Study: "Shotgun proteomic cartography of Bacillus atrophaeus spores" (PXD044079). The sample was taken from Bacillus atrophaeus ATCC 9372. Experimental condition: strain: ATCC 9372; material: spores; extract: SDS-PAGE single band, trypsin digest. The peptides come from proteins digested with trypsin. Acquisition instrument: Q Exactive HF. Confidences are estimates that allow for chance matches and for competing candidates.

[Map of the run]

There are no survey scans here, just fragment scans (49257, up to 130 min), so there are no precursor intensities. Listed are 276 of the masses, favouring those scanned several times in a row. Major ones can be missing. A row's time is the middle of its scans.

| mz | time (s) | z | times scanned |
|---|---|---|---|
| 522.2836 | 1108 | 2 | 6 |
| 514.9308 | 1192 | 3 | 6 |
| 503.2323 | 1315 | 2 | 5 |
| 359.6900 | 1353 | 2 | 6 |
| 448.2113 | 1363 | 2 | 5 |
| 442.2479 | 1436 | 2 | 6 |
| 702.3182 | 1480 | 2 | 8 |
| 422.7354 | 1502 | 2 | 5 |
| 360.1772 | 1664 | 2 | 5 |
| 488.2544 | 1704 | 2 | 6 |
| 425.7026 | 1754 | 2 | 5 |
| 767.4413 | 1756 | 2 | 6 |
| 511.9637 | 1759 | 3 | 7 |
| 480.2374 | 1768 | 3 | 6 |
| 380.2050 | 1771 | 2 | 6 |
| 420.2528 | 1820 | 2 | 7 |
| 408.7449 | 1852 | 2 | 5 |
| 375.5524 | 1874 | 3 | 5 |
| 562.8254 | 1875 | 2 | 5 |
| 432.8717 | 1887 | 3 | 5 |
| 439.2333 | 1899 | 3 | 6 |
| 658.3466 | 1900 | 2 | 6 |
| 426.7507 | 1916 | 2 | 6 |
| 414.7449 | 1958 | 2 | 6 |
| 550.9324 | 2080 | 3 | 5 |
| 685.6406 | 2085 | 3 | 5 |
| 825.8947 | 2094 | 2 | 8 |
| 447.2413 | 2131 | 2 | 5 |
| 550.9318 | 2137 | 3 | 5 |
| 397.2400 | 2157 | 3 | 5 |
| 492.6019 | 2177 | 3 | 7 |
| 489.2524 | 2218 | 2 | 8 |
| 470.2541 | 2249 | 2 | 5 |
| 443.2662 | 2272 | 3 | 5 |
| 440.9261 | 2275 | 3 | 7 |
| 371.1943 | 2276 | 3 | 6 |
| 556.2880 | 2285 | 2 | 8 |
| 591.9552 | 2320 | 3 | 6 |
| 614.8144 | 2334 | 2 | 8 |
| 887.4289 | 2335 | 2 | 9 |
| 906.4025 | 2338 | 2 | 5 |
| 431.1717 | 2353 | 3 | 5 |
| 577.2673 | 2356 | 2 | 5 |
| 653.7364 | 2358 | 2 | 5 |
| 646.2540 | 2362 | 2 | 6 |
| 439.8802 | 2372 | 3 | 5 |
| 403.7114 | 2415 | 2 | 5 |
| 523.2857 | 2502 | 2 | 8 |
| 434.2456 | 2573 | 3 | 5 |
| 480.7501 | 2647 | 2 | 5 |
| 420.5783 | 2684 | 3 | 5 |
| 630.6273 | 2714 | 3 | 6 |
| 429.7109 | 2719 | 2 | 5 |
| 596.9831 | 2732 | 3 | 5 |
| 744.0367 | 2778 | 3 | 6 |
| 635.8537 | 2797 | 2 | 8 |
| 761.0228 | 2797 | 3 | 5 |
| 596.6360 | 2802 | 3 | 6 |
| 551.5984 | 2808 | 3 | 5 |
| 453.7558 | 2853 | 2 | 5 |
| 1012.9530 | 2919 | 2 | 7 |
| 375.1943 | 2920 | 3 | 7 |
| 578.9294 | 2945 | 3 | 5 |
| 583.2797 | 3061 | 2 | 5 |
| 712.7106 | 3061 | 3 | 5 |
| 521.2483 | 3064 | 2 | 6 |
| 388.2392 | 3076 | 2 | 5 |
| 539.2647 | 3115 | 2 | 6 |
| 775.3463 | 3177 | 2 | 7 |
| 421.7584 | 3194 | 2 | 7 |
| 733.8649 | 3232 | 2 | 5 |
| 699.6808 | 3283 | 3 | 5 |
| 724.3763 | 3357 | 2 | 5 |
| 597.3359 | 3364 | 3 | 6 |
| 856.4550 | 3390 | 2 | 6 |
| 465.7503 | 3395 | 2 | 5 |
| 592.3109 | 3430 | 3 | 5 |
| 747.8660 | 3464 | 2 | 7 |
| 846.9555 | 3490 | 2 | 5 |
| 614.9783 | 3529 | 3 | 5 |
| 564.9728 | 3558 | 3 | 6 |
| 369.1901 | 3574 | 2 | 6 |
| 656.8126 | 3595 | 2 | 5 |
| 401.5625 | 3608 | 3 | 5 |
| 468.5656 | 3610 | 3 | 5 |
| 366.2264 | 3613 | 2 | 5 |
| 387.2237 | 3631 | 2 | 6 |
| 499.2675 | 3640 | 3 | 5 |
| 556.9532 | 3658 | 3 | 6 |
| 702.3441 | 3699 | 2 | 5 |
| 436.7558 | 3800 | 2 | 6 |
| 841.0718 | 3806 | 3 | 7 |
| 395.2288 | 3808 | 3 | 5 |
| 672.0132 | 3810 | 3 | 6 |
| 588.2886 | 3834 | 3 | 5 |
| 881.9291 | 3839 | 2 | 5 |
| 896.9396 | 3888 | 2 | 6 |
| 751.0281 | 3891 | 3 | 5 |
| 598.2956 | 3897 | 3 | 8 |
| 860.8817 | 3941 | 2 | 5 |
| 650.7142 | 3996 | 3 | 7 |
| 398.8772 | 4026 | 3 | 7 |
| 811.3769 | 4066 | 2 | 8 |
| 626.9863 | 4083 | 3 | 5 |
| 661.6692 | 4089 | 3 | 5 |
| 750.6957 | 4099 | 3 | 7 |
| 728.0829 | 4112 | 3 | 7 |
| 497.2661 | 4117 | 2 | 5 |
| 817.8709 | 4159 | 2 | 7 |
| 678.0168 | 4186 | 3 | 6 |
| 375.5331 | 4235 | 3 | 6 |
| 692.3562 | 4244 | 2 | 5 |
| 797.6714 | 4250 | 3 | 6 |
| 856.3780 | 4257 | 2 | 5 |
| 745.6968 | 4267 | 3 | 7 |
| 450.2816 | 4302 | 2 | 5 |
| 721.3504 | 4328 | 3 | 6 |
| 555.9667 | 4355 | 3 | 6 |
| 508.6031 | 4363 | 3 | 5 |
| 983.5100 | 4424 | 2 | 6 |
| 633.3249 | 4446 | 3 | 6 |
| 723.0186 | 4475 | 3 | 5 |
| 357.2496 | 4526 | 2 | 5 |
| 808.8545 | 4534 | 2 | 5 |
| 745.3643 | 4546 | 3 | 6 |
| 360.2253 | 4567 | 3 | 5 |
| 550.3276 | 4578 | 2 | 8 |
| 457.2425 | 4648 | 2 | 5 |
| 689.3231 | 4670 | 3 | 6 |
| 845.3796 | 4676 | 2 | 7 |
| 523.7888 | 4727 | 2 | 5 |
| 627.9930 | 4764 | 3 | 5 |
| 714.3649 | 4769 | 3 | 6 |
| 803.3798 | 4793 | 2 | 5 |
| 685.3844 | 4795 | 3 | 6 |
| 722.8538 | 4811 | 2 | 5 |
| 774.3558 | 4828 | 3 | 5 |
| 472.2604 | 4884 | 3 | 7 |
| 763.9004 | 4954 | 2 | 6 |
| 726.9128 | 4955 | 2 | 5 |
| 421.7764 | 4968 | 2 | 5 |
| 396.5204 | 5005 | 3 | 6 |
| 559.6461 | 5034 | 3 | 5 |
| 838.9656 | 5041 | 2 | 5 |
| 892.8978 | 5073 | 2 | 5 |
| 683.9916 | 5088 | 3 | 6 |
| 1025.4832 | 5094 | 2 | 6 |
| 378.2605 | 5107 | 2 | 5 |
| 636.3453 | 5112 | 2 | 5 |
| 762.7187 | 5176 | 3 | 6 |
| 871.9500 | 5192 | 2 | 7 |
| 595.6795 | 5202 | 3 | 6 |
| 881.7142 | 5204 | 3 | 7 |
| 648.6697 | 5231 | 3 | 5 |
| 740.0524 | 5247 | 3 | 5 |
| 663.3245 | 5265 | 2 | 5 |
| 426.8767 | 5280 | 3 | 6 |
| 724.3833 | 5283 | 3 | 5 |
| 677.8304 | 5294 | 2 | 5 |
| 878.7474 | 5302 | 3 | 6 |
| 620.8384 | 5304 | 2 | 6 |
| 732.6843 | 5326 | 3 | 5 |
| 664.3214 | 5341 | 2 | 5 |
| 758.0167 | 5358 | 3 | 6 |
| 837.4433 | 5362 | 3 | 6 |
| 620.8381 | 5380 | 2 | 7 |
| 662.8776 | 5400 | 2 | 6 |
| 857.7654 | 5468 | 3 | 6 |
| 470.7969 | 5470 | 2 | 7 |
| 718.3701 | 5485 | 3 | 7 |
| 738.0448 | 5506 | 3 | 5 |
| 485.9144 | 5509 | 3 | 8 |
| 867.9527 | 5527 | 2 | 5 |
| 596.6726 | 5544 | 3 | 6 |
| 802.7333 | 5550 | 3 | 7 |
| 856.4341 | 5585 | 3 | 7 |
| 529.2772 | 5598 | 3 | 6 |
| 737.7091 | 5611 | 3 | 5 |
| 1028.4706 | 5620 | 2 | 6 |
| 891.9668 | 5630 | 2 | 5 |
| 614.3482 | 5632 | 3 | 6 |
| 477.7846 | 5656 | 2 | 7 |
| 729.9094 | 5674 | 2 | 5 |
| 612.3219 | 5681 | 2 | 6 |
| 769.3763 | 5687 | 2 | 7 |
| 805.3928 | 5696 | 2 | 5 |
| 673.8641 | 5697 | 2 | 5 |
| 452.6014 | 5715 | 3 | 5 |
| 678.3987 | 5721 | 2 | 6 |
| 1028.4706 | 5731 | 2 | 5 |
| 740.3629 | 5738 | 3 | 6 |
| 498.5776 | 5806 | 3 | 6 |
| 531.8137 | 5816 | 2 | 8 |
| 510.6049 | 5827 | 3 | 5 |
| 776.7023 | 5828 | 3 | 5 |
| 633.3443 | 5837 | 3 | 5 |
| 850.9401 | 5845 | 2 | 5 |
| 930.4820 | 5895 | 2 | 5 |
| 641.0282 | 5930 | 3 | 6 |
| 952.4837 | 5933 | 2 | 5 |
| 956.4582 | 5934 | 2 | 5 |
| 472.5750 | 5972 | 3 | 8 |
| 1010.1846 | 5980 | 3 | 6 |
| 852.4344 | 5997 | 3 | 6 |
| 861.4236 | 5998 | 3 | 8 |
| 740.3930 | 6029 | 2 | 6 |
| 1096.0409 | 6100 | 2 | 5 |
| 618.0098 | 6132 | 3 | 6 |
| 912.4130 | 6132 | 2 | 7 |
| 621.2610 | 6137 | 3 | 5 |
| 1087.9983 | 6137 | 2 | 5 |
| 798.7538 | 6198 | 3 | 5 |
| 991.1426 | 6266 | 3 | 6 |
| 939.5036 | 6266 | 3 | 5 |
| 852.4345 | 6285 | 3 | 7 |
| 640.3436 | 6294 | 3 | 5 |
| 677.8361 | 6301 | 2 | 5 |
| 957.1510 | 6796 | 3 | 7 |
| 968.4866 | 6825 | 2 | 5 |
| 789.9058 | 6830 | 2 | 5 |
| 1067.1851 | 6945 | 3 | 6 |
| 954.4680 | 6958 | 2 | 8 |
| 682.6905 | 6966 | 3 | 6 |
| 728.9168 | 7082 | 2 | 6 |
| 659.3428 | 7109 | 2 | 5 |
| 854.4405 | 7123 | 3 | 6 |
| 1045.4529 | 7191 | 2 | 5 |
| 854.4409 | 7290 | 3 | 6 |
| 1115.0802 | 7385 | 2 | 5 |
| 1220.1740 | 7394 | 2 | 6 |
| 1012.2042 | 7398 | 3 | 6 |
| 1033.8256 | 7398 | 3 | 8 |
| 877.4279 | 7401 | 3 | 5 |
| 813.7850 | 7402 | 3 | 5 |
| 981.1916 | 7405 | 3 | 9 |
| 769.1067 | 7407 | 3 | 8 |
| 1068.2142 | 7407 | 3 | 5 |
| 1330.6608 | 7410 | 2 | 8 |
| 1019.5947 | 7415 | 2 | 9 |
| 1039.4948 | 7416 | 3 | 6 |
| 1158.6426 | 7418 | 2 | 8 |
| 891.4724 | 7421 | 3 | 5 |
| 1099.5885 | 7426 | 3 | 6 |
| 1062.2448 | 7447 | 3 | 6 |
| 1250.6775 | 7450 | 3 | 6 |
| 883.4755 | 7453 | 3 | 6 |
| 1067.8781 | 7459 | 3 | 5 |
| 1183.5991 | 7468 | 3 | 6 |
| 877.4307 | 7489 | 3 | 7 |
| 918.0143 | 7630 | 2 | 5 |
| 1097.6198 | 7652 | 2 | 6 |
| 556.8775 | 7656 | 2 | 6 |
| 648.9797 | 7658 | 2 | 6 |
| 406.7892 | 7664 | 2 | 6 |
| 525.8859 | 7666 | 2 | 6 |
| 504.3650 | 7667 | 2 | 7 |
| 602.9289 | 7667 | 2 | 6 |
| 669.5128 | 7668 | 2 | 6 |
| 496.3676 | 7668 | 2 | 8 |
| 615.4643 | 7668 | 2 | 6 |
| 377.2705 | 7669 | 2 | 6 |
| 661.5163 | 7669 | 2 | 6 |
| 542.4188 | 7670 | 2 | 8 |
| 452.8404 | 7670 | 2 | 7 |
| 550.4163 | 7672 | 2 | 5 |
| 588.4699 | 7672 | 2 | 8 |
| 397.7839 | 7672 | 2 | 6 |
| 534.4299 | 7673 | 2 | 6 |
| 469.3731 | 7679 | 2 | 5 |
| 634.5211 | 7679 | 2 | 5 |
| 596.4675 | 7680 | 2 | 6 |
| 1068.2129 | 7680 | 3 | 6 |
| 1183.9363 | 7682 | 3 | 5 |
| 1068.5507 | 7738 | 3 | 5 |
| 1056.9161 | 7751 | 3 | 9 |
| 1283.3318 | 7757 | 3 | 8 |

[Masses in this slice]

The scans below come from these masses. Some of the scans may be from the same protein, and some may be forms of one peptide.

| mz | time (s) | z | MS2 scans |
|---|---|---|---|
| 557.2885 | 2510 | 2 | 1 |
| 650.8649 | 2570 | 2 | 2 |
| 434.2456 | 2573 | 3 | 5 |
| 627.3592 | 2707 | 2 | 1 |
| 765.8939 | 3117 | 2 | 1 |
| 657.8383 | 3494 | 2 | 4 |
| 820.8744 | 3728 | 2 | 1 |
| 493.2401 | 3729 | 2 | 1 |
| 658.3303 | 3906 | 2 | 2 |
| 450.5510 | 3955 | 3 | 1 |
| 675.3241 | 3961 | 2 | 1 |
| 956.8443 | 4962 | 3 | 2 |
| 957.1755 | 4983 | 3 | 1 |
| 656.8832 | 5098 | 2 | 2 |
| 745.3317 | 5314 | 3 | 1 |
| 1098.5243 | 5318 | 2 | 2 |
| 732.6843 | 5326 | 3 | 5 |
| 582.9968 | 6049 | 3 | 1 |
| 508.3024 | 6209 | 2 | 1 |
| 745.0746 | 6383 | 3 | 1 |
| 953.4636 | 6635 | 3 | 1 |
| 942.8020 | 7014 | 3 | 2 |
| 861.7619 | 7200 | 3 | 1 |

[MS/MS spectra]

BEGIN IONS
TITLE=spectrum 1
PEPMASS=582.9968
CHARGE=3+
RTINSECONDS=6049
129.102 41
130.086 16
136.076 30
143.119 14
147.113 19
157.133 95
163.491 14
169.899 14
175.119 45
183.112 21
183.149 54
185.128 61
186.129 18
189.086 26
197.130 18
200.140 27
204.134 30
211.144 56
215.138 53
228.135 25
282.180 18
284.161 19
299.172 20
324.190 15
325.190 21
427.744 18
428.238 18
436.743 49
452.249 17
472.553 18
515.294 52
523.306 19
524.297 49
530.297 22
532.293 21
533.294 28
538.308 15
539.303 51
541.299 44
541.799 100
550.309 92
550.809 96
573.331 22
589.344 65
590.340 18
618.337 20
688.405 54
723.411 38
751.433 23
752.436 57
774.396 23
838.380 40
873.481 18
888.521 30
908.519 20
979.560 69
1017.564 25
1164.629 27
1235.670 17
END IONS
Candidates, best first:
- TSLPLAFETVVGAGTKR	99%
Source protein: YfkD-like protein (BATR1942_01575, A0ABM5LTW2)
Explained peaks:
ion	m/z
y1	175.119
b2	189.086
internal-VGA	228.135
internal-PLA	282.180
b3-H2O	284.161
y5-NH3	515.294
y6	589.344
y12 2+	618.337
y7	688.405
y14 2+	723.411
y9	888.521
y10	1017.564
y11	1164.629
y12	1235.670

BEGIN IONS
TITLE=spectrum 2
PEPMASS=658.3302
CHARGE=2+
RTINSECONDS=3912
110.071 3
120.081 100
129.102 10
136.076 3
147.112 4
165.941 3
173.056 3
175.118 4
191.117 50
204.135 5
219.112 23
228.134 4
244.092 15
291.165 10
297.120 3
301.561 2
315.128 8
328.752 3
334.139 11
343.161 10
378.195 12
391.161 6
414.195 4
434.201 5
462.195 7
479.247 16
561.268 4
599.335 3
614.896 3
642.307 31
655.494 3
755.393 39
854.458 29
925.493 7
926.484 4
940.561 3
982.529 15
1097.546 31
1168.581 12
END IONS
Candidates, best first:
- FAN(deam)GAVIYTSSGK	99%
Source protein: Malonate-semialdehyde dehydrogenase (iolA, A0ABN3Z6U2)
Explained peaks:
ion	m/z
immonium F	120.081
y1-H2O	129.102
immonium Y	136.076
y1	147.112
internal-N(deam)G	173.056
a2	191.117
y2	204.135
b2	219.112
internal-GAV	228.134
internal-AN(deam)G	244.092
y3	291.165
internal-AN(deam)GA	315.128
b3	334.139
internal-N(deam)GAV	343.161
y4	378.195
b4	391.161
a5	434.201
b5	462.195
y5	479.247
b6	561.268
y6	642.307
y7	755.393
y8	854.458
y9	925.493
y10	982.529
y11	1097.546
y12	1168.581

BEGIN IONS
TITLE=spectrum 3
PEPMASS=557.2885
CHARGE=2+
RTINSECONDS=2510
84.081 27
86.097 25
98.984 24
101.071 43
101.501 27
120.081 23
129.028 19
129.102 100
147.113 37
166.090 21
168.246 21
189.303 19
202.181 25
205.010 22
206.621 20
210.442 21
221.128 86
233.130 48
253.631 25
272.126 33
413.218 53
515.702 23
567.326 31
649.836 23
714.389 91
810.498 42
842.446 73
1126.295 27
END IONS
Candidates, best first:
- DGVQFYTRK	99%
Source protein: Malonate-semialdehyde dehydrogenase (iolA, A0ABN3Z6U2)
Explained peaks:
ion	m/z
immonium K-NH3	84.081
immonium Q	101.071
immonium F	120.081
y1-H2O	129.102
y1	147.113
b3	272.126
y6-NH3 2+	413.218
y4	567.326
y5	714.389
y6	842.446

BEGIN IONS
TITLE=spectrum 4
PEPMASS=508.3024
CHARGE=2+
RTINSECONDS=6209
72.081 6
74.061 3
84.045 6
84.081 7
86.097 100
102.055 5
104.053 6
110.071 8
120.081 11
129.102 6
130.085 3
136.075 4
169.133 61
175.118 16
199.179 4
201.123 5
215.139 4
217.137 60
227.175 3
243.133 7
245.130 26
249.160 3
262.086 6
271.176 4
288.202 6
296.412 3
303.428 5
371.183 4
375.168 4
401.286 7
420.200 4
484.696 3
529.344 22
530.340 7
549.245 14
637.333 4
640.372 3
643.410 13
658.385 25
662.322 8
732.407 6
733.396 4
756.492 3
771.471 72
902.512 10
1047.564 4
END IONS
Candidates, best first:
- LMLEQILR	99%
Source protein: UDP-glucose 4-epimerase (BATR1942_17395, A0ABM5M313)
Explained peaks:
ion	m/z
immonium E-H2O	84.045
immonium L/I	86.097
immonium E	102.055
immonium M	104.053
y1	175.118
internal-IL-CO	199.179
internal-LE-CO	215.139
a2	217.137
internal-IL	227.175
internal-LE	243.133
b2	245.130
y2-NH3	271.176
y2	288.202
y3	401.286
y4	529.344
y5-H2O	640.372
y5	658.385
y6	771.471
y7	902.512

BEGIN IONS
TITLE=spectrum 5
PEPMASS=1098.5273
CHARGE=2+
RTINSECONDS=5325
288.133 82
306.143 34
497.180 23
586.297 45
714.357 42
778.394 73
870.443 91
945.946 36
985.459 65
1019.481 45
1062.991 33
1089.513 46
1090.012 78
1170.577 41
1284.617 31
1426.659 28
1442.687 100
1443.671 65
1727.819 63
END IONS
Candidates, best first:
- ASFYGDLGTNGKDGVQFYTR	99%
Source protein: Malonate-semialdehyde dehydrogenase (iolA, A0ABN3Z6U2)
Explained peaks:
ion	m/z
b3-H2O	288.133
b3	306.143
y4	586.297
y5	714.357
y14 2+	778.394
y7	870.443
y17 2+	945.946
y8	985.459
y18 2+	1019.481
y19 2+	1062.991
p-H2O 2+	1089.513
p-NH3 2+	1090.012
y10	1170.577
y11	1284.617
y13	1442.687
y16	1727.819

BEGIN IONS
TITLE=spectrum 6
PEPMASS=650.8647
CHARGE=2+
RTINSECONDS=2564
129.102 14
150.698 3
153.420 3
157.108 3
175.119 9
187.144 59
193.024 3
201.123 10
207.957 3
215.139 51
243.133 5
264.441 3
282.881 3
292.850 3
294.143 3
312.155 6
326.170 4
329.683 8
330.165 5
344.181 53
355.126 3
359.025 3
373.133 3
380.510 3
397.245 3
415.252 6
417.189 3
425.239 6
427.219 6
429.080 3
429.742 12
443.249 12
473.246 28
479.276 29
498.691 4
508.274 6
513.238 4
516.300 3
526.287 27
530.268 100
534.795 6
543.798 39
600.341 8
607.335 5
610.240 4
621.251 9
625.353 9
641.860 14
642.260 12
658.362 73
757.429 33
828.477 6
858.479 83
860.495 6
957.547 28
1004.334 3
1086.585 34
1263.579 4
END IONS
Candidates, best first:
- TLEVTVKGPGSGR	99%
Source protein: Small ribosomal subunit protein uS11 (rpsK, A0ABN3ZL78)
Explained peaks:
ion	m/z
y1-H2O	157.108
y1	175.119
a2	187.144
internal-VT	201.123
b2	215.139
internal-LE	243.133
internal-EVT-H2O	312.155
b3-H2O	326.170
y7 2+	329.683
internal-EVT	330.165
b3	344.181
a4	415.252
b4-H2O	425.239
y9 2+	429.742
b4	443.249
y5	473.246
y10 2+	479.276
y6-NH3	513.238
b5-H2O	526.287
y6	530.268
y11-H2O 2+	534.795
y11 2+	543.798
y12 2+	600.341
b6-H2O	625.353
p-H2O 2+	641.860
y7	658.362
y8	757.429
b8	828.477
y9	858.479
y10	957.547
y11	1086.585

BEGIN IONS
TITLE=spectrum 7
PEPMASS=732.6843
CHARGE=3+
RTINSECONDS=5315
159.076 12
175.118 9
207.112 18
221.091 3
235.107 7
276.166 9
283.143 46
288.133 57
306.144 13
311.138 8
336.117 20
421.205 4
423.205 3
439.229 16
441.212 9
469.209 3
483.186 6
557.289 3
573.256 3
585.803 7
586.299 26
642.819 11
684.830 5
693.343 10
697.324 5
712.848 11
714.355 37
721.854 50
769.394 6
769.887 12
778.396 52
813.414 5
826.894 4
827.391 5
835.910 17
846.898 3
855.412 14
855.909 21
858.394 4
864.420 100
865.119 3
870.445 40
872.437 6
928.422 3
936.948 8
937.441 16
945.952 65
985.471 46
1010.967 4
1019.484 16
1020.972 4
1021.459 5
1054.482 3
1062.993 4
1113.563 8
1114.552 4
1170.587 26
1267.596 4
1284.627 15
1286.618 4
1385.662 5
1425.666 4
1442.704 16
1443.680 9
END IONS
The same neutral mass as scan 5, at another charge and at about the same time. The peaks in common include scan 5's y8, y10, y11, y13, y14 2+, y17 2+, y18 2+ and y19 2+.
Candidates, best first:
- ASFYGDLGTNGKDGVQFYTR	99%
Source protein: Malonate-semialdehyde dehydrogenase (iolA, A0ABN3Z6U2)
Explained peaks:
ion	m/z
b2	159.076
y1	175.118
internal-SF-CO	207.112
internal-YG	221.091
internal-SF	235.107
y2	276.166
internal-FY-CO	283.143
b3-H2O	288.133
b3	306.144
internal-FY	311.138
internal-YGD	336.117
y3	439.229
a4	441.212
b4	469.209
internal-FYGD	483.186
y9 2+	557.289
y10 2+	585.803
y4	586.299
y11 2+	642.819
y12-NH3 2+	684.830
y12 2+	693.343
y5-NH3	697.324
y13-H2O 2+	712.848
y5	714.355
y13 2+	721.854
y14-H2O 2+	769.394
y14-NH3 2+	769.887
y14 2+	778.396
y15-NH3 2+	827.391
y15 2+	835.910
y16-H2O 2+	855.412
y16-NH3 2+	855.909
y16 2+	864.420
y7	870.445
y17-H2O 2+	936.948
y17-NH3 2+	937.441
y17 2+	945.952
y8	985.471
y18-NH3 2+	1010.967
y18 2+	1019.484
y19-NH3 2+	1054.482
y19 2+	1062.993
y9	1113.563
y10	1170.587
y11-NH3	1267.596
y11	1284.627
y13-NH3	1425.666
y13	1442.704

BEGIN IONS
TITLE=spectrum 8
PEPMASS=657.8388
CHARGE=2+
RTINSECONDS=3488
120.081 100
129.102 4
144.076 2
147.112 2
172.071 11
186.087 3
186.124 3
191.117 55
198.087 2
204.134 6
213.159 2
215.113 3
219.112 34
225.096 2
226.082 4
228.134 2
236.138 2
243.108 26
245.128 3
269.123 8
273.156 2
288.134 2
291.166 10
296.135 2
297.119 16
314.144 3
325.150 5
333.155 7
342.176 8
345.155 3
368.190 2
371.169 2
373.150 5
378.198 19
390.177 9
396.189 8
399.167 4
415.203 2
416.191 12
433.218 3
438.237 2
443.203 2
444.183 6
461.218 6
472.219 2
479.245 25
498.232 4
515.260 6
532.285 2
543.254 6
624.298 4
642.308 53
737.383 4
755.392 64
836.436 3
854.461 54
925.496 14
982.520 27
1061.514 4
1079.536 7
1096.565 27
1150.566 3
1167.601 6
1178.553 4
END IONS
Compared with scan 2, the neutral mass is about 0.98 Da lighter. The peaks in common include that scan's y3, y4, y5, y6, y7, y8, y9 and y10. Moved by the same mass: scan 2's b3 to 333.155, b4 to 390.177, b5 to 461.218, y11 to 1096.565, y12 to 1167.601.
Candidates, best first:
- FANGAVIYTSSGK	99%
Source protein: Malonate-semialdehyde dehydrogenase (iolA, A0ABN3Z6U2)
Explained peaks:
ion	m/z
immonium F	120.081
y1-H2O	129.102
internal-NG-CO	144.076
y1	147.112
internal-NG	172.071
internal-AN	186.087
y2-H2O	186.124
a2	191.117
y2	204.134
internal-VI	213.159
b2	219.112
internal-GAV	228.134
internal-ANG	243.108
y3-H2O	273.156
y3	291.166
internal-ANGA	314.144
b3	333.155
internal-NGAV	342.176
b4-NH3	373.150
y4	378.198
b4	390.177
a5	433.218
b5-H2O	443.203
b5-NH3	444.183
b5	461.218
y5	479.245
b6-NH3	543.254
y6-H2O	624.298
y6	642.308
y7-H2O	737.383
y7	755.392
b8	836.436
y8	854.461
y9	925.496
y10	982.520
y11-NH3	1079.536
y11	1096.565
y12	1167.601

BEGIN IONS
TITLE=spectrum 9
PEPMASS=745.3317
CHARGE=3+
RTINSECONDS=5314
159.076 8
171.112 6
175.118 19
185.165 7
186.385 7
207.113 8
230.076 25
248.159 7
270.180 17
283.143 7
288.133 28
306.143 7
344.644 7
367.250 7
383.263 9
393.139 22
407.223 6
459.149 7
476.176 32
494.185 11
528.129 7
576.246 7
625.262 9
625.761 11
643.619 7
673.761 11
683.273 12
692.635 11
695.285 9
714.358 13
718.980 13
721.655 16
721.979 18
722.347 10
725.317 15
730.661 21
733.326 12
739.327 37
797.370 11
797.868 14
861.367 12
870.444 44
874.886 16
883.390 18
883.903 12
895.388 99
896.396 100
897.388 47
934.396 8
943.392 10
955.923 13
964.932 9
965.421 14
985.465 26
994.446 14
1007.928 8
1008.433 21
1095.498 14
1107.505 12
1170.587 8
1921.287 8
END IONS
Candidates, best first:
- ASFYGDLGTNGKDGVQFYTR plus a calcium ion in place of two protons (+37.947 Da), site not determined	40%
Source protein: Malonate-semialdehyde dehydrogenase (iolA, A0ABN3Z6U2), if the peptide is right
Explained peaks:
ion	m/z
b2	159.076
y1	175.118
b3-H2O	288.133
b3	306.143
y6 2+	407.223
b12 2+	625.262
b12 2+ M+1	625.761
y17 3+	643.619
b13-H2O 2+	673.761
y5	714.358
y19 3+	721.655
p-H2O 3+	739.327
y7	870.444
y16-NH3 2+	874.886
y16 2+	883.390
y17-H2O 2+	955.923
y17 2+	964.932
y8	985.465
y10	1170.587

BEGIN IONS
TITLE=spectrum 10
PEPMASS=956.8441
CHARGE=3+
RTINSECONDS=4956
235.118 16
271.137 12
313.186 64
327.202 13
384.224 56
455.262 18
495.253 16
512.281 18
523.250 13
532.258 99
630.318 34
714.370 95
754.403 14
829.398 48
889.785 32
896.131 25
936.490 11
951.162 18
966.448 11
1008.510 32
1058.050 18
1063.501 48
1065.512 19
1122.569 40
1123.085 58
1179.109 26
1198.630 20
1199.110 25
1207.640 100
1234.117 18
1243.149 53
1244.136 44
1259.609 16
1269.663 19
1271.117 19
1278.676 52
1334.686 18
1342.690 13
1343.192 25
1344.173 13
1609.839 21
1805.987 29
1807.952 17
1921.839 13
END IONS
Candidates, best first:
- ALQAAGLEVTAIRDVTPVPHN(deam)GC(cam)RPPK	98%
Source protein: Small ribosomal subunit protein uS11 (rpsK, A0ABN3ZL78)
Explained peaks:
ion	m/z
internal-PH	235.118
internal-QAA	271.137
b3	313.186
b4	384.224
b5	455.262
b6-NH3	495.253
b6	512.281
y9 2+	532.258
y11 2+	630.318
y6	714.370
b8	754.403
y7	829.398
p-NH3 3+	951.162
y8	966.448
y18 2+	1008.510
y19 2+	1058.050
y9	1063.501
y20 2+	1122.569
y21 2+	1179.109
y22-H2O 2+	1198.630
y22-NH3 2+	1199.110
y22 2+	1207.640
y23 2+	1243.149
y11	1259.609
y24-H2O 2+	1269.663
y24 2+	1278.676
y25 2+	1342.690
y25 2+ M+1	1343.192
b18	1805.987

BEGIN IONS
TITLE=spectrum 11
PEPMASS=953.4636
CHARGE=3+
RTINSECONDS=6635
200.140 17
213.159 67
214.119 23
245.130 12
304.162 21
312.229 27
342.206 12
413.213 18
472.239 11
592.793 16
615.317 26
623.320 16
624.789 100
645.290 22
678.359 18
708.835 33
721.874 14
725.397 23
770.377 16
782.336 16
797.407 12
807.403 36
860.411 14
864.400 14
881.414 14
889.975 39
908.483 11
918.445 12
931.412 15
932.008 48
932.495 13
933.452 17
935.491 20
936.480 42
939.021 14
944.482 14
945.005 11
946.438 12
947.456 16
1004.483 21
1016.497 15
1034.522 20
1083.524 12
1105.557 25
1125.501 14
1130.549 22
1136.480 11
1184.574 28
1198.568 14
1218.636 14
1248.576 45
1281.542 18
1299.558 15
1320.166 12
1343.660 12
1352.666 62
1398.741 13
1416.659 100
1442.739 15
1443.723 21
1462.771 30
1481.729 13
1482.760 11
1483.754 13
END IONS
Candidates, best first:
- DKIDAGM(ox)IGVNVNVPAPM(ox)AYFSFAGNK	90%
Source protein: Malonate-semialdehyde dehydrogenase (iolA, A0ABN3Z6U2)
Explained peaks:
ion	m/z
b4	472.239
y11-CH4SO 2+	592.793
b12 2+	615.317
y6	623.320
y11 2+	624.789
y13 2+	708.835
b14 2+	721.874
y7	770.377
b16-NH3 2+	797.407
b8	860.411
y8	933.452
p-H2O 3+	947.456
y9	1004.483
b10	1016.497
b11	1130.549
y11-CH4SO	1184.574
y11	1248.576
b13	1343.660
y13-CH4SO	1352.666
y13	1416.659
b14	1442.739

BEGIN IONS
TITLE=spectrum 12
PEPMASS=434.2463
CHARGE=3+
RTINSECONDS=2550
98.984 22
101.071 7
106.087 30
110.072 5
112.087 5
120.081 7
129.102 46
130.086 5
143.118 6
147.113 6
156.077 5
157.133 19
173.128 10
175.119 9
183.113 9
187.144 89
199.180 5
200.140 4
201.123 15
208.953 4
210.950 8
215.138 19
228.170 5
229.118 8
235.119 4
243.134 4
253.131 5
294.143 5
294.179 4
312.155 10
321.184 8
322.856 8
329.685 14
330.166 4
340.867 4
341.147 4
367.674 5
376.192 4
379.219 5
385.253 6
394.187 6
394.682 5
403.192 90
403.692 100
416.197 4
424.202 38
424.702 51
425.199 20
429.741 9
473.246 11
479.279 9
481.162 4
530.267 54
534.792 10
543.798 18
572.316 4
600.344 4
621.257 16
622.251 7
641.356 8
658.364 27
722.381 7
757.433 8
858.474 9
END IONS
The same neutral mass as scan 6, in a different charge state and at about the same time. Shared peaks include scan 6's y7, y7 2+, y8, y9, y9 2+, y10 2+, y11 2+ and y12 2+.
Candidates, best first:
- TLEVTVKGPGSGR	99%
Source protein: Small ribosomal subunit protein uS11 (rpsK, A0ABN3ZL78)
Explained peaks:
ion	m/z
immonium R-NH3	112.087
y1	175.119
a2	187.144
b2	215.138
internal-EVT-H2O	312.155
y7 2+	329.685
internal-EVT	330.166
y4	376.192
y8 2+	379.219
y9 2+	429.741
y5	473.246
y10 2+	479.279
y6	530.267
y11-H2O 2+	534.792
y11 2+	543.798
y12 2+	600.344
y7	658.364
y8	757.433
y9	858.474

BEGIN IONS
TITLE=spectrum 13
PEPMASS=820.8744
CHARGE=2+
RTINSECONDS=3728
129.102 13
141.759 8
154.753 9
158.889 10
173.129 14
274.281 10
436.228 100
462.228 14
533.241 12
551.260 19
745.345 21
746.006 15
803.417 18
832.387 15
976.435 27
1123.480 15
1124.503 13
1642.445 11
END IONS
Candidates, best first:
- SLSETFGSSPADGTER	90%
Source protein: 2-oxoglutarate/malate transporter (BATR1942_01370, A0ABM5LTX7)
Explained peaks:
ion	m/z
a2	173.129
y4	462.228
y7	745.345
y8	832.387
y10	976.435
y11	1123.480

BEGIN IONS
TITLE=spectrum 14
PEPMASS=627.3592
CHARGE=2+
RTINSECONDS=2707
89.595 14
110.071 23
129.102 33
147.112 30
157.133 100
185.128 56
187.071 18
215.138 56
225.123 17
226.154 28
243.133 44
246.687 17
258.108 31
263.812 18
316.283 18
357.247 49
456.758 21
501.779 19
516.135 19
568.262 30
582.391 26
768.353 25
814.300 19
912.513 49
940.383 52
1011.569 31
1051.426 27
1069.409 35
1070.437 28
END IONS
Candidates, best first:
- ELVDNTPKPLK	99%
Source protein: Large ribosomal subunit protein bL12 (rplL, A0ABN3ZFD1)
Explained peaks:
ion	m/z
y1-H2O	129.102
y1	147.112
a2	215.138
b2-H2O	225.123
b2	243.133
y3	357.247
y8 2+	456.758
y5	582.391
y8	912.513
y9	1011.569

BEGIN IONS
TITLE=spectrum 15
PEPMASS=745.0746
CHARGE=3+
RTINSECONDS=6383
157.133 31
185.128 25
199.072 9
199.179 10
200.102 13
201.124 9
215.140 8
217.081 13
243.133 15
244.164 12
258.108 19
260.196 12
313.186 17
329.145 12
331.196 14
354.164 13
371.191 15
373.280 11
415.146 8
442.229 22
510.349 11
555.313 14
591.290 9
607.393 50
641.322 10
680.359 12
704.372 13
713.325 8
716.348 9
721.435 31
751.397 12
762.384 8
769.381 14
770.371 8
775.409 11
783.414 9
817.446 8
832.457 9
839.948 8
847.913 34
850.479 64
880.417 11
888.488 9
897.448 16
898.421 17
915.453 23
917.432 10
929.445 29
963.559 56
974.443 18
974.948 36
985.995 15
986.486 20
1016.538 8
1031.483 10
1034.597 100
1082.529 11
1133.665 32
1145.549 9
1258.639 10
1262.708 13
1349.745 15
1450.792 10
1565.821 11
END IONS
Candidates, best first:
- LAQELLDTSEVAIENPHLIK	99%
Source protein: YfkD-like protein (BATR1942_01575, A0ABM5LTW2)
Explained peaks:
ion	m/z
a2	157.133
b2	185.128
internal-DT-H2O	199.072
internal-AQ	200.102
internal-EL-CO	215.140
internal-DT	217.081
internal-EL	243.133
internal-QE	258.108
y2	260.196
b3	313.186
internal-AQE	329.145
internal-QEL	371.191
y3	373.280
b4	442.229
b5	555.313
y5	607.393
y6	721.435
y7-H2O	832.457
y15 2+	839.948
y7	850.479
y8	963.559
y18-NH3 2+	1016.538
y9	1034.597
b10-H2O	1082.529
y10	1133.665
y11	1262.708
y12	1349.745
y13	1450.792
y14	1565.821

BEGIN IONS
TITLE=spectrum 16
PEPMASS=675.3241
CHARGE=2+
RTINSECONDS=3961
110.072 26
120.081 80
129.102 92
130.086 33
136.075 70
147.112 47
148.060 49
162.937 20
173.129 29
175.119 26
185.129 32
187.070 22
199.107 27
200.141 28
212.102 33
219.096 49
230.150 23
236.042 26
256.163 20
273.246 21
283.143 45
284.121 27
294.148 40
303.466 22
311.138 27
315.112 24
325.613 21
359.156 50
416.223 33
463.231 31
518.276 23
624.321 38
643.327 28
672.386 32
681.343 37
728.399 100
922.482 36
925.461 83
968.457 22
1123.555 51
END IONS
Candidates, best first:
- YFNPFGAHPSGR	99%
Source protein: UDP-glucose 4-epimerase (BATR1942_17395, A0ABM5M313)
Explained peaks:
ion	m/z
immonium H	110.072
immonium F	120.081
immonium Y	136.075
y1	175.119
a2	283.143
b2	311.138
y4	416.223
y9 2+	463.231
y6	624.321
y7	681.343
y9	925.461

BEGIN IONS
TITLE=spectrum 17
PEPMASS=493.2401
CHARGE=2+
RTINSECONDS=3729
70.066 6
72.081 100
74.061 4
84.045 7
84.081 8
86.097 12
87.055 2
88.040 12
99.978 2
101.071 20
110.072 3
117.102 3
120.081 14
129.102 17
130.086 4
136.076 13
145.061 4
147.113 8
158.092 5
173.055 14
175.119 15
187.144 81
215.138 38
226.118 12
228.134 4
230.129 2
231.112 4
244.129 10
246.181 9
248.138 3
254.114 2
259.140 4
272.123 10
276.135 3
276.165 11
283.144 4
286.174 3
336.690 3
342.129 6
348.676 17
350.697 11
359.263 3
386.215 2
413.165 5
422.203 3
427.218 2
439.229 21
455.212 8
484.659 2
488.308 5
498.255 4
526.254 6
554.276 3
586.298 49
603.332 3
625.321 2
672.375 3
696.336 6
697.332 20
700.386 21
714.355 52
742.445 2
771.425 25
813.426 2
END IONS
Against scan 3, the neutral mass is about 128.10 Da lighter. Recurring here: that scan's b3. Moved by the same mass: that scan's y4 to 439.229 (y3 here), y5 to 586.298 (y4 here), y6 to 714.355 (y5 here).
Candidates, best first:
- DGVQFYTR	99%
Source protein: Malonate-semialdehyde dehydrogenase (iolA, A0ABN3Z6U2)
Explained peaks:
ion	m/z
immonium V	72.081
immonium T	74.061
immonium Q-NH3	84.045
a1	88.040
immonium Q	101.071
immonium F	120.081
immonium Y	136.076
a2	145.061
y1-NH3	158.092
b2	173.055
y1	175.119
internal-VQ	228.134
a3	244.129
internal-QF-CO	248.138
b3-H2O	254.114
y2-NH3	259.140
b3	272.123
internal-QF	276.135
y2	276.165
y5-H2O 2+	348.676
y3-NH3	422.203
y3	439.229
y4	586.298
y5-NH3	697.332
y5	714.355
y6	813.426
Likely also present: TLAPDEIVK (2+, m/z 493.28): y1 147.113, b2 215.138, y2 246.181, b3 286.174, y3 359.263, y4 488.308, b5 498.255, y5 603.332, y6 700.386, y7 771.425

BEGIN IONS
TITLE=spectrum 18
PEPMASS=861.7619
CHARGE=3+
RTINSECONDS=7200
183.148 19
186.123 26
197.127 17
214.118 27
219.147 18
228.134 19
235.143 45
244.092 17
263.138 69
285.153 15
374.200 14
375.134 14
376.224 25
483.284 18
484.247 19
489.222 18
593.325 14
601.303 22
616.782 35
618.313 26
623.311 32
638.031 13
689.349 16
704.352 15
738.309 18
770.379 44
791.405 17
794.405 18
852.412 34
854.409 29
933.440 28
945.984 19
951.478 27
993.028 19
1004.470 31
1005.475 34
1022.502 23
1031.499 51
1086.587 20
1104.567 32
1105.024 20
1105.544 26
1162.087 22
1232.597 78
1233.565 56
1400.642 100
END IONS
Against scan 11, the neutral mass is about 275.11 Da lighter. Shared peaks include that scan's y6, y7, y8 and y9.
Candidates, best first:
- IDAGMIGVNVNVPAPMAYFSFAGNK	90%
Source protein: Malonate-semialdehyde dehydrogenase (iolA, A0ABN3Z6U2)
Explained peaks:
ion	m/z
internal-DAG	244.092
internal-DAGM	375.134
b6	601.303
y11 2+	616.782
y6	623.311
y7	770.379
b9-NH3	854.409
y8	933.440
y9	1004.470
y9 M+1	1005.475
y21-H2O 2+	1105.024
y21-NH3 2+	1105.544
y11	1232.597
y13	1400.642

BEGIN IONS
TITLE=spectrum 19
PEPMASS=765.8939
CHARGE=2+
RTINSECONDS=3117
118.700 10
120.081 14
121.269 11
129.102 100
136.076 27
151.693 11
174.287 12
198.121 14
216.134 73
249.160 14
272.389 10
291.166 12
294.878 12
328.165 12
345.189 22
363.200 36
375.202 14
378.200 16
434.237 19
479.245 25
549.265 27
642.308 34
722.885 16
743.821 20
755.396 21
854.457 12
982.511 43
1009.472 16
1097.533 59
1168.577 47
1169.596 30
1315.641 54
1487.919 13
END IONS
Against scan 2, the neutral mass is about 215.13 Da heavier. The peaks in common include that scan's y4, y5, y6, y7, y8, y10, y11 and y12. Moved by the same mass: that scan's b2 to 434.237 (b4 here), b3 to 549.265 (b5 here).
Candidates, best first:
- SKFAN(deam)GAVIYTSSGK	99%
Source protein: Malonate-semialdehyde dehydrogenase (iolA, A0ABN3Z6U2)
Explained peaks:
ion	m/z
immonium F	120.081
y1-H2O	129.102
immonium Y	136.076
b2-H2O	198.121
b2	216.134
y3	291.166
b3-H2O	345.189
b3	363.200
y4	378.200
b4	434.237
y5	479.245
b5	549.265
y6	642.308
y7	755.396
y8	854.457
y10	982.511
y11	1097.533
y12	1168.577
y13	1315.641

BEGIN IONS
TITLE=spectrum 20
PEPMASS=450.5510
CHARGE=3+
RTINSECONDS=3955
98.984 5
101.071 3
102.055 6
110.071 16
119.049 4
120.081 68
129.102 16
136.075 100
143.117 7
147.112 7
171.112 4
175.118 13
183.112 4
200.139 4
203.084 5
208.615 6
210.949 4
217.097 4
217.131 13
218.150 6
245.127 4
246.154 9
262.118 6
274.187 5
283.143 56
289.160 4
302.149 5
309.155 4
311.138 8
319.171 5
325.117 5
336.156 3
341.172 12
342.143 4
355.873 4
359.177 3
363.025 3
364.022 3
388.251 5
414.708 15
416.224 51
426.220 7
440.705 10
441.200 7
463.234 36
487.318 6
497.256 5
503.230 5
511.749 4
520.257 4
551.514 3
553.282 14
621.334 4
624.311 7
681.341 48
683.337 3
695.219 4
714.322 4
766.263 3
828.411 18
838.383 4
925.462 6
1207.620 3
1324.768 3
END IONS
The same neutral mass as scan 16, at another charge and at about the same time. Recurring here: that scan's b2, y1, y4, y7, y9 and y9 2+.
Candidates, best first:
- YFNPFGAHPSGR	99%
Source protein: UDP-glucose 4-epimerase (BATR1942_17395, A0ABM5M313)
Explained peaks:
ion	m/z
immonium H	110.071
immonium F	120.081
immonium Y	136.075
y1	175.118
y4 2+	208.615
internal-PF-CO	217.131
internal-PF	245.127
internal-FN	262.118
a2	283.143
internal-PFG	302.149
b2	311.138
y3	319.171
y7 2+	341.172
y8 2+	414.708
y4	416.224
y9 2+	463.234
y10 2+	520.257
y5	553.282
y7	681.341
y8	828.411
y9	925.462

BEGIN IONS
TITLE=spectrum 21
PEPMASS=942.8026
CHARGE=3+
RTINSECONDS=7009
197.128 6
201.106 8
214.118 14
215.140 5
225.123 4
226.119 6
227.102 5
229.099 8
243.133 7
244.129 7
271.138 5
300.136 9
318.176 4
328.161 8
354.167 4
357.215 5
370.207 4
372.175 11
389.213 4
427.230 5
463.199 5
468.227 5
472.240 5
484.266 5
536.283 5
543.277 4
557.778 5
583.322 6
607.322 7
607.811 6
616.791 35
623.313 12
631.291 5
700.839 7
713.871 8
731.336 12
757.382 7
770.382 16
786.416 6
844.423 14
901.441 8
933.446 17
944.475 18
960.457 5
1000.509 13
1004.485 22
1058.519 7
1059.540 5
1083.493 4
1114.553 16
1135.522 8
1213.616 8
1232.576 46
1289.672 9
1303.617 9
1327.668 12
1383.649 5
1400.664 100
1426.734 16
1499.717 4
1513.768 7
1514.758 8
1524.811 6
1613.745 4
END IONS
Compared with scan 11, the neutral mass is about 31.98 Da lighter. Shared peaks include scan 11's b4, y6, y7, y8 and y9.
Candidates, best first:
- DKIDAGMIGVNVNVPAPMAYFSFAGNK	99%
Source protein: Malonate-semialdehyde dehydrogenase (iolA, A0ABN3Z6U2)
Explained peaks:
ion	m/z
internal-VP	197.128
internal-PM-CO	201.106
internal-VN	214.118
b2-H2O	226.119
b2-NH3	227.102
internal-PM	229.099
b2	244.129
internal-GVN	271.138
internal-APM	300.136
y3	318.176
internal-NVN	328.161
b3	357.215
internal-GVNV	370.207
y4	389.213
internal-VNVN	427.230
internal-PMAY	463.199
internal-PAPMA	468.227
b4	472.240
y5	536.283
b5	543.277
b11 2+	557.778
b12 2+	607.322
y11 2+	616.791
y6	623.313
internal-PAPMAY	631.291
y13 2+	700.839
b14 2+	713.871
b7	731.336
y7	770.382
b8	844.423
b9	901.441
y8	933.446
b10	1000.509
y9	1004.485
b11	1114.553
y10	1135.522
b12	1213.616
y11	1232.576
y12	1303.617
b13	1327.668
y13-NH3	1383.649
y13	1400.664
b14	1426.734
y14	1499.717

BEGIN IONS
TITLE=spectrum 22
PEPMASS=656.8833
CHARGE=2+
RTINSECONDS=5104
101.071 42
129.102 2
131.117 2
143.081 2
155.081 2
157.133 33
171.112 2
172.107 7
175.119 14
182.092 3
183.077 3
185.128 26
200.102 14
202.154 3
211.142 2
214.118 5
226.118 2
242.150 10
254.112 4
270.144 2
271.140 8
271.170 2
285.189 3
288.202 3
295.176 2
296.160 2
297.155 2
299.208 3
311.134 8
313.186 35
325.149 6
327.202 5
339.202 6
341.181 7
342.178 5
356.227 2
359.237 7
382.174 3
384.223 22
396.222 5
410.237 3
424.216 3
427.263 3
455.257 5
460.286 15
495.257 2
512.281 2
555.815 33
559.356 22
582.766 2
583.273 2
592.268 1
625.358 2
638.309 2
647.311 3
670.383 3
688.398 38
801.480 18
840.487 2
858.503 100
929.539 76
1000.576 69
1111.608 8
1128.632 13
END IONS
Relative to scan 10, the neutral mass is about 1555.76 Da lighter. Shared peaks include that scan's b3, b4, b5 and b6.
Candidates, best first:
- ALQAAGLEVTAIR	99%
Source protein: Small ribosomal subunit protein uS11 (rpsK, A0ABN3ZL78)
Explained peaks:
ion	m/z
immonium Q	101.071
internal-AA	143.081
a2	157.133
internal-GL	171.112
internal-QA-CO	172.107
y1	175.119
b2	185.128
internal-QA	200.102
internal-LQ	242.150
internal-QAA	271.140
a3	285.189
y2	288.202
b3-H2O	295.176
b3-NH3	296.160
b3	313.186
a4	356.227
y3	359.237
b4	384.223
a5	427.263
b5	455.257
y4	460.286
b6-NH3	495.257
b6	512.281
y11-H2O 2+	555.815
y5	559.356
b7	625.358
y6-H2O	670.383
y6	688.398
y7	801.480
y8-H2O	840.487
y8	858.503
y9	929.539
y10	1000.576
y11-NH3	1111.608
y11	1128.632

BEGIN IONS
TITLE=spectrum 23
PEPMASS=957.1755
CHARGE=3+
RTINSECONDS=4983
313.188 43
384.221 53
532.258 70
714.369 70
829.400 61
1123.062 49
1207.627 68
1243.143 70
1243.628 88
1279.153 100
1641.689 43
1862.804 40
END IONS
Candidates, best first:
- ALQAAGLEVTAIRDVTPVPHN(deam)GC(cam)RPPK at M+1	60%
Source protein: Small ribosomal subunit protein uS11 (rpsK, A0ABN3ZL78), if the peptide is right
Explained peaks:
ion	m/z
b3	313.188
b4	384.221
y9 2+	532.258
y6	714.369
y7	829.400
y22 2+	1207.627
y23 2+	1243.143

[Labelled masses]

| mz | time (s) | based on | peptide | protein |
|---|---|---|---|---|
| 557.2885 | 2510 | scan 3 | DGVQFYTRK | iolA |
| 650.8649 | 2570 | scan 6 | TLEVTVKGPGSGR | rpsK |
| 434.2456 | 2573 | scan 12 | TLEVTVKGPGSGR | rpsK |
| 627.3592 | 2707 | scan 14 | ELVDNTPKPLK | rplL |
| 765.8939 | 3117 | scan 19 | SKFAN(deam)GAVIYTSSGK | iolA |
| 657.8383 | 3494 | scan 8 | FANGAVIYTSSGK | iolA |
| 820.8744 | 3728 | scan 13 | SLSETFGSSPADGTER | 2-oxoglutarate/malate transporter (A0ABM5LTX7) |
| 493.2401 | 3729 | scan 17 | DGVQFYTR | iolA |
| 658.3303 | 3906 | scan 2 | FAN(deam)GAVIYTSSGK | iolA |
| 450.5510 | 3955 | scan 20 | YFNPFGAHPSGR | UDP-glucose 4-epimerase (A0ABM5M313) |
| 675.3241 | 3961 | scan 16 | YFNPFGAHPSGR | UDP-glucose 4-epimerase (A0ABM5M313) |
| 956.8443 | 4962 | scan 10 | ALQAAGLEVTAIRDVTPVPHN(deam)GC(cam)RPPK | rpsK |
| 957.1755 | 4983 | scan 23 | ALQAAGLEVTAIRDVTPVPHN(deam)GC(cam)RPPK at M+1 (uncertain) | rpsK, if the peptide is right |
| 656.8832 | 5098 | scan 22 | ALQAAGLEVTAIR | rpsK |
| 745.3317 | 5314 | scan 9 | ASFYGDLGTNGKDGVQFYTR, carrying a calcium ion in place of two protons (+37.947 Da) at an undetermined site (only a guess) | iolA, if the peptide is right |
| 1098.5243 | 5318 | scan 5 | ASFYGDLGTNGKDGVQFYTR | iolA |
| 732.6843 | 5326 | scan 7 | ASFYGDLGTNGKDGVQFYTR | iolA |
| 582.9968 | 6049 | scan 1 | TSLPLAFETVVGAGTKR | YfkD-like protein (A0ABM5LTW2) |
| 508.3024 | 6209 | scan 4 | LMLEQILR | UDP-glucose 4-epimerase (A0ABM5M313) |
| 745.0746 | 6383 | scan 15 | LAQELLDTSEVAIENPHLIK | YfkD-like protein (A0ABM5LTW2) |
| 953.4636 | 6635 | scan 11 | DKIDAGM(ox)IGVNVNVPAPM(ox)AYFSFAGNK | iolA |
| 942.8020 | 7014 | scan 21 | DKIDAGMIGVNVNVPAPMAYFSFAGNK | iolA |
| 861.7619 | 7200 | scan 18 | IDAGMIGVNVNVPAPMAYFSFAGNK | iolA |

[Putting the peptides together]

- Scans 1 and 15: 2 peptides of YfkD-like protein (BATR1942_01575, A0ABM5LTW2). These scans cover residues 59-78 and 173-189 of its 263 residues.
- Scans 2, 3, 5, 7, 8, 11, 17, 18, 19 and 21: 7 peptides of Malonate-semialdehyde dehydrogenase (iolA, A0ABN3Z6U2). These scans cover residues 408-422 and 429-476 of its 484 residues. Scan 9 may belong here too.
- Scans 4, 16 and 20: 2 peptides of UDP-glucose 4-epimerase (BATR1942_17395, A0ABM5M313). These scans cover residues 153-160 and 176-187 of its 340 residues.
- Scans 6, 10, 12 and 22: 3 peptides of Small ribosomal subunit protein uS11 (rpsK, A0ABN3ZL78). These scans cover residues 83-95 and 101-127 of its 131 residues. Scan 23 may belong here too.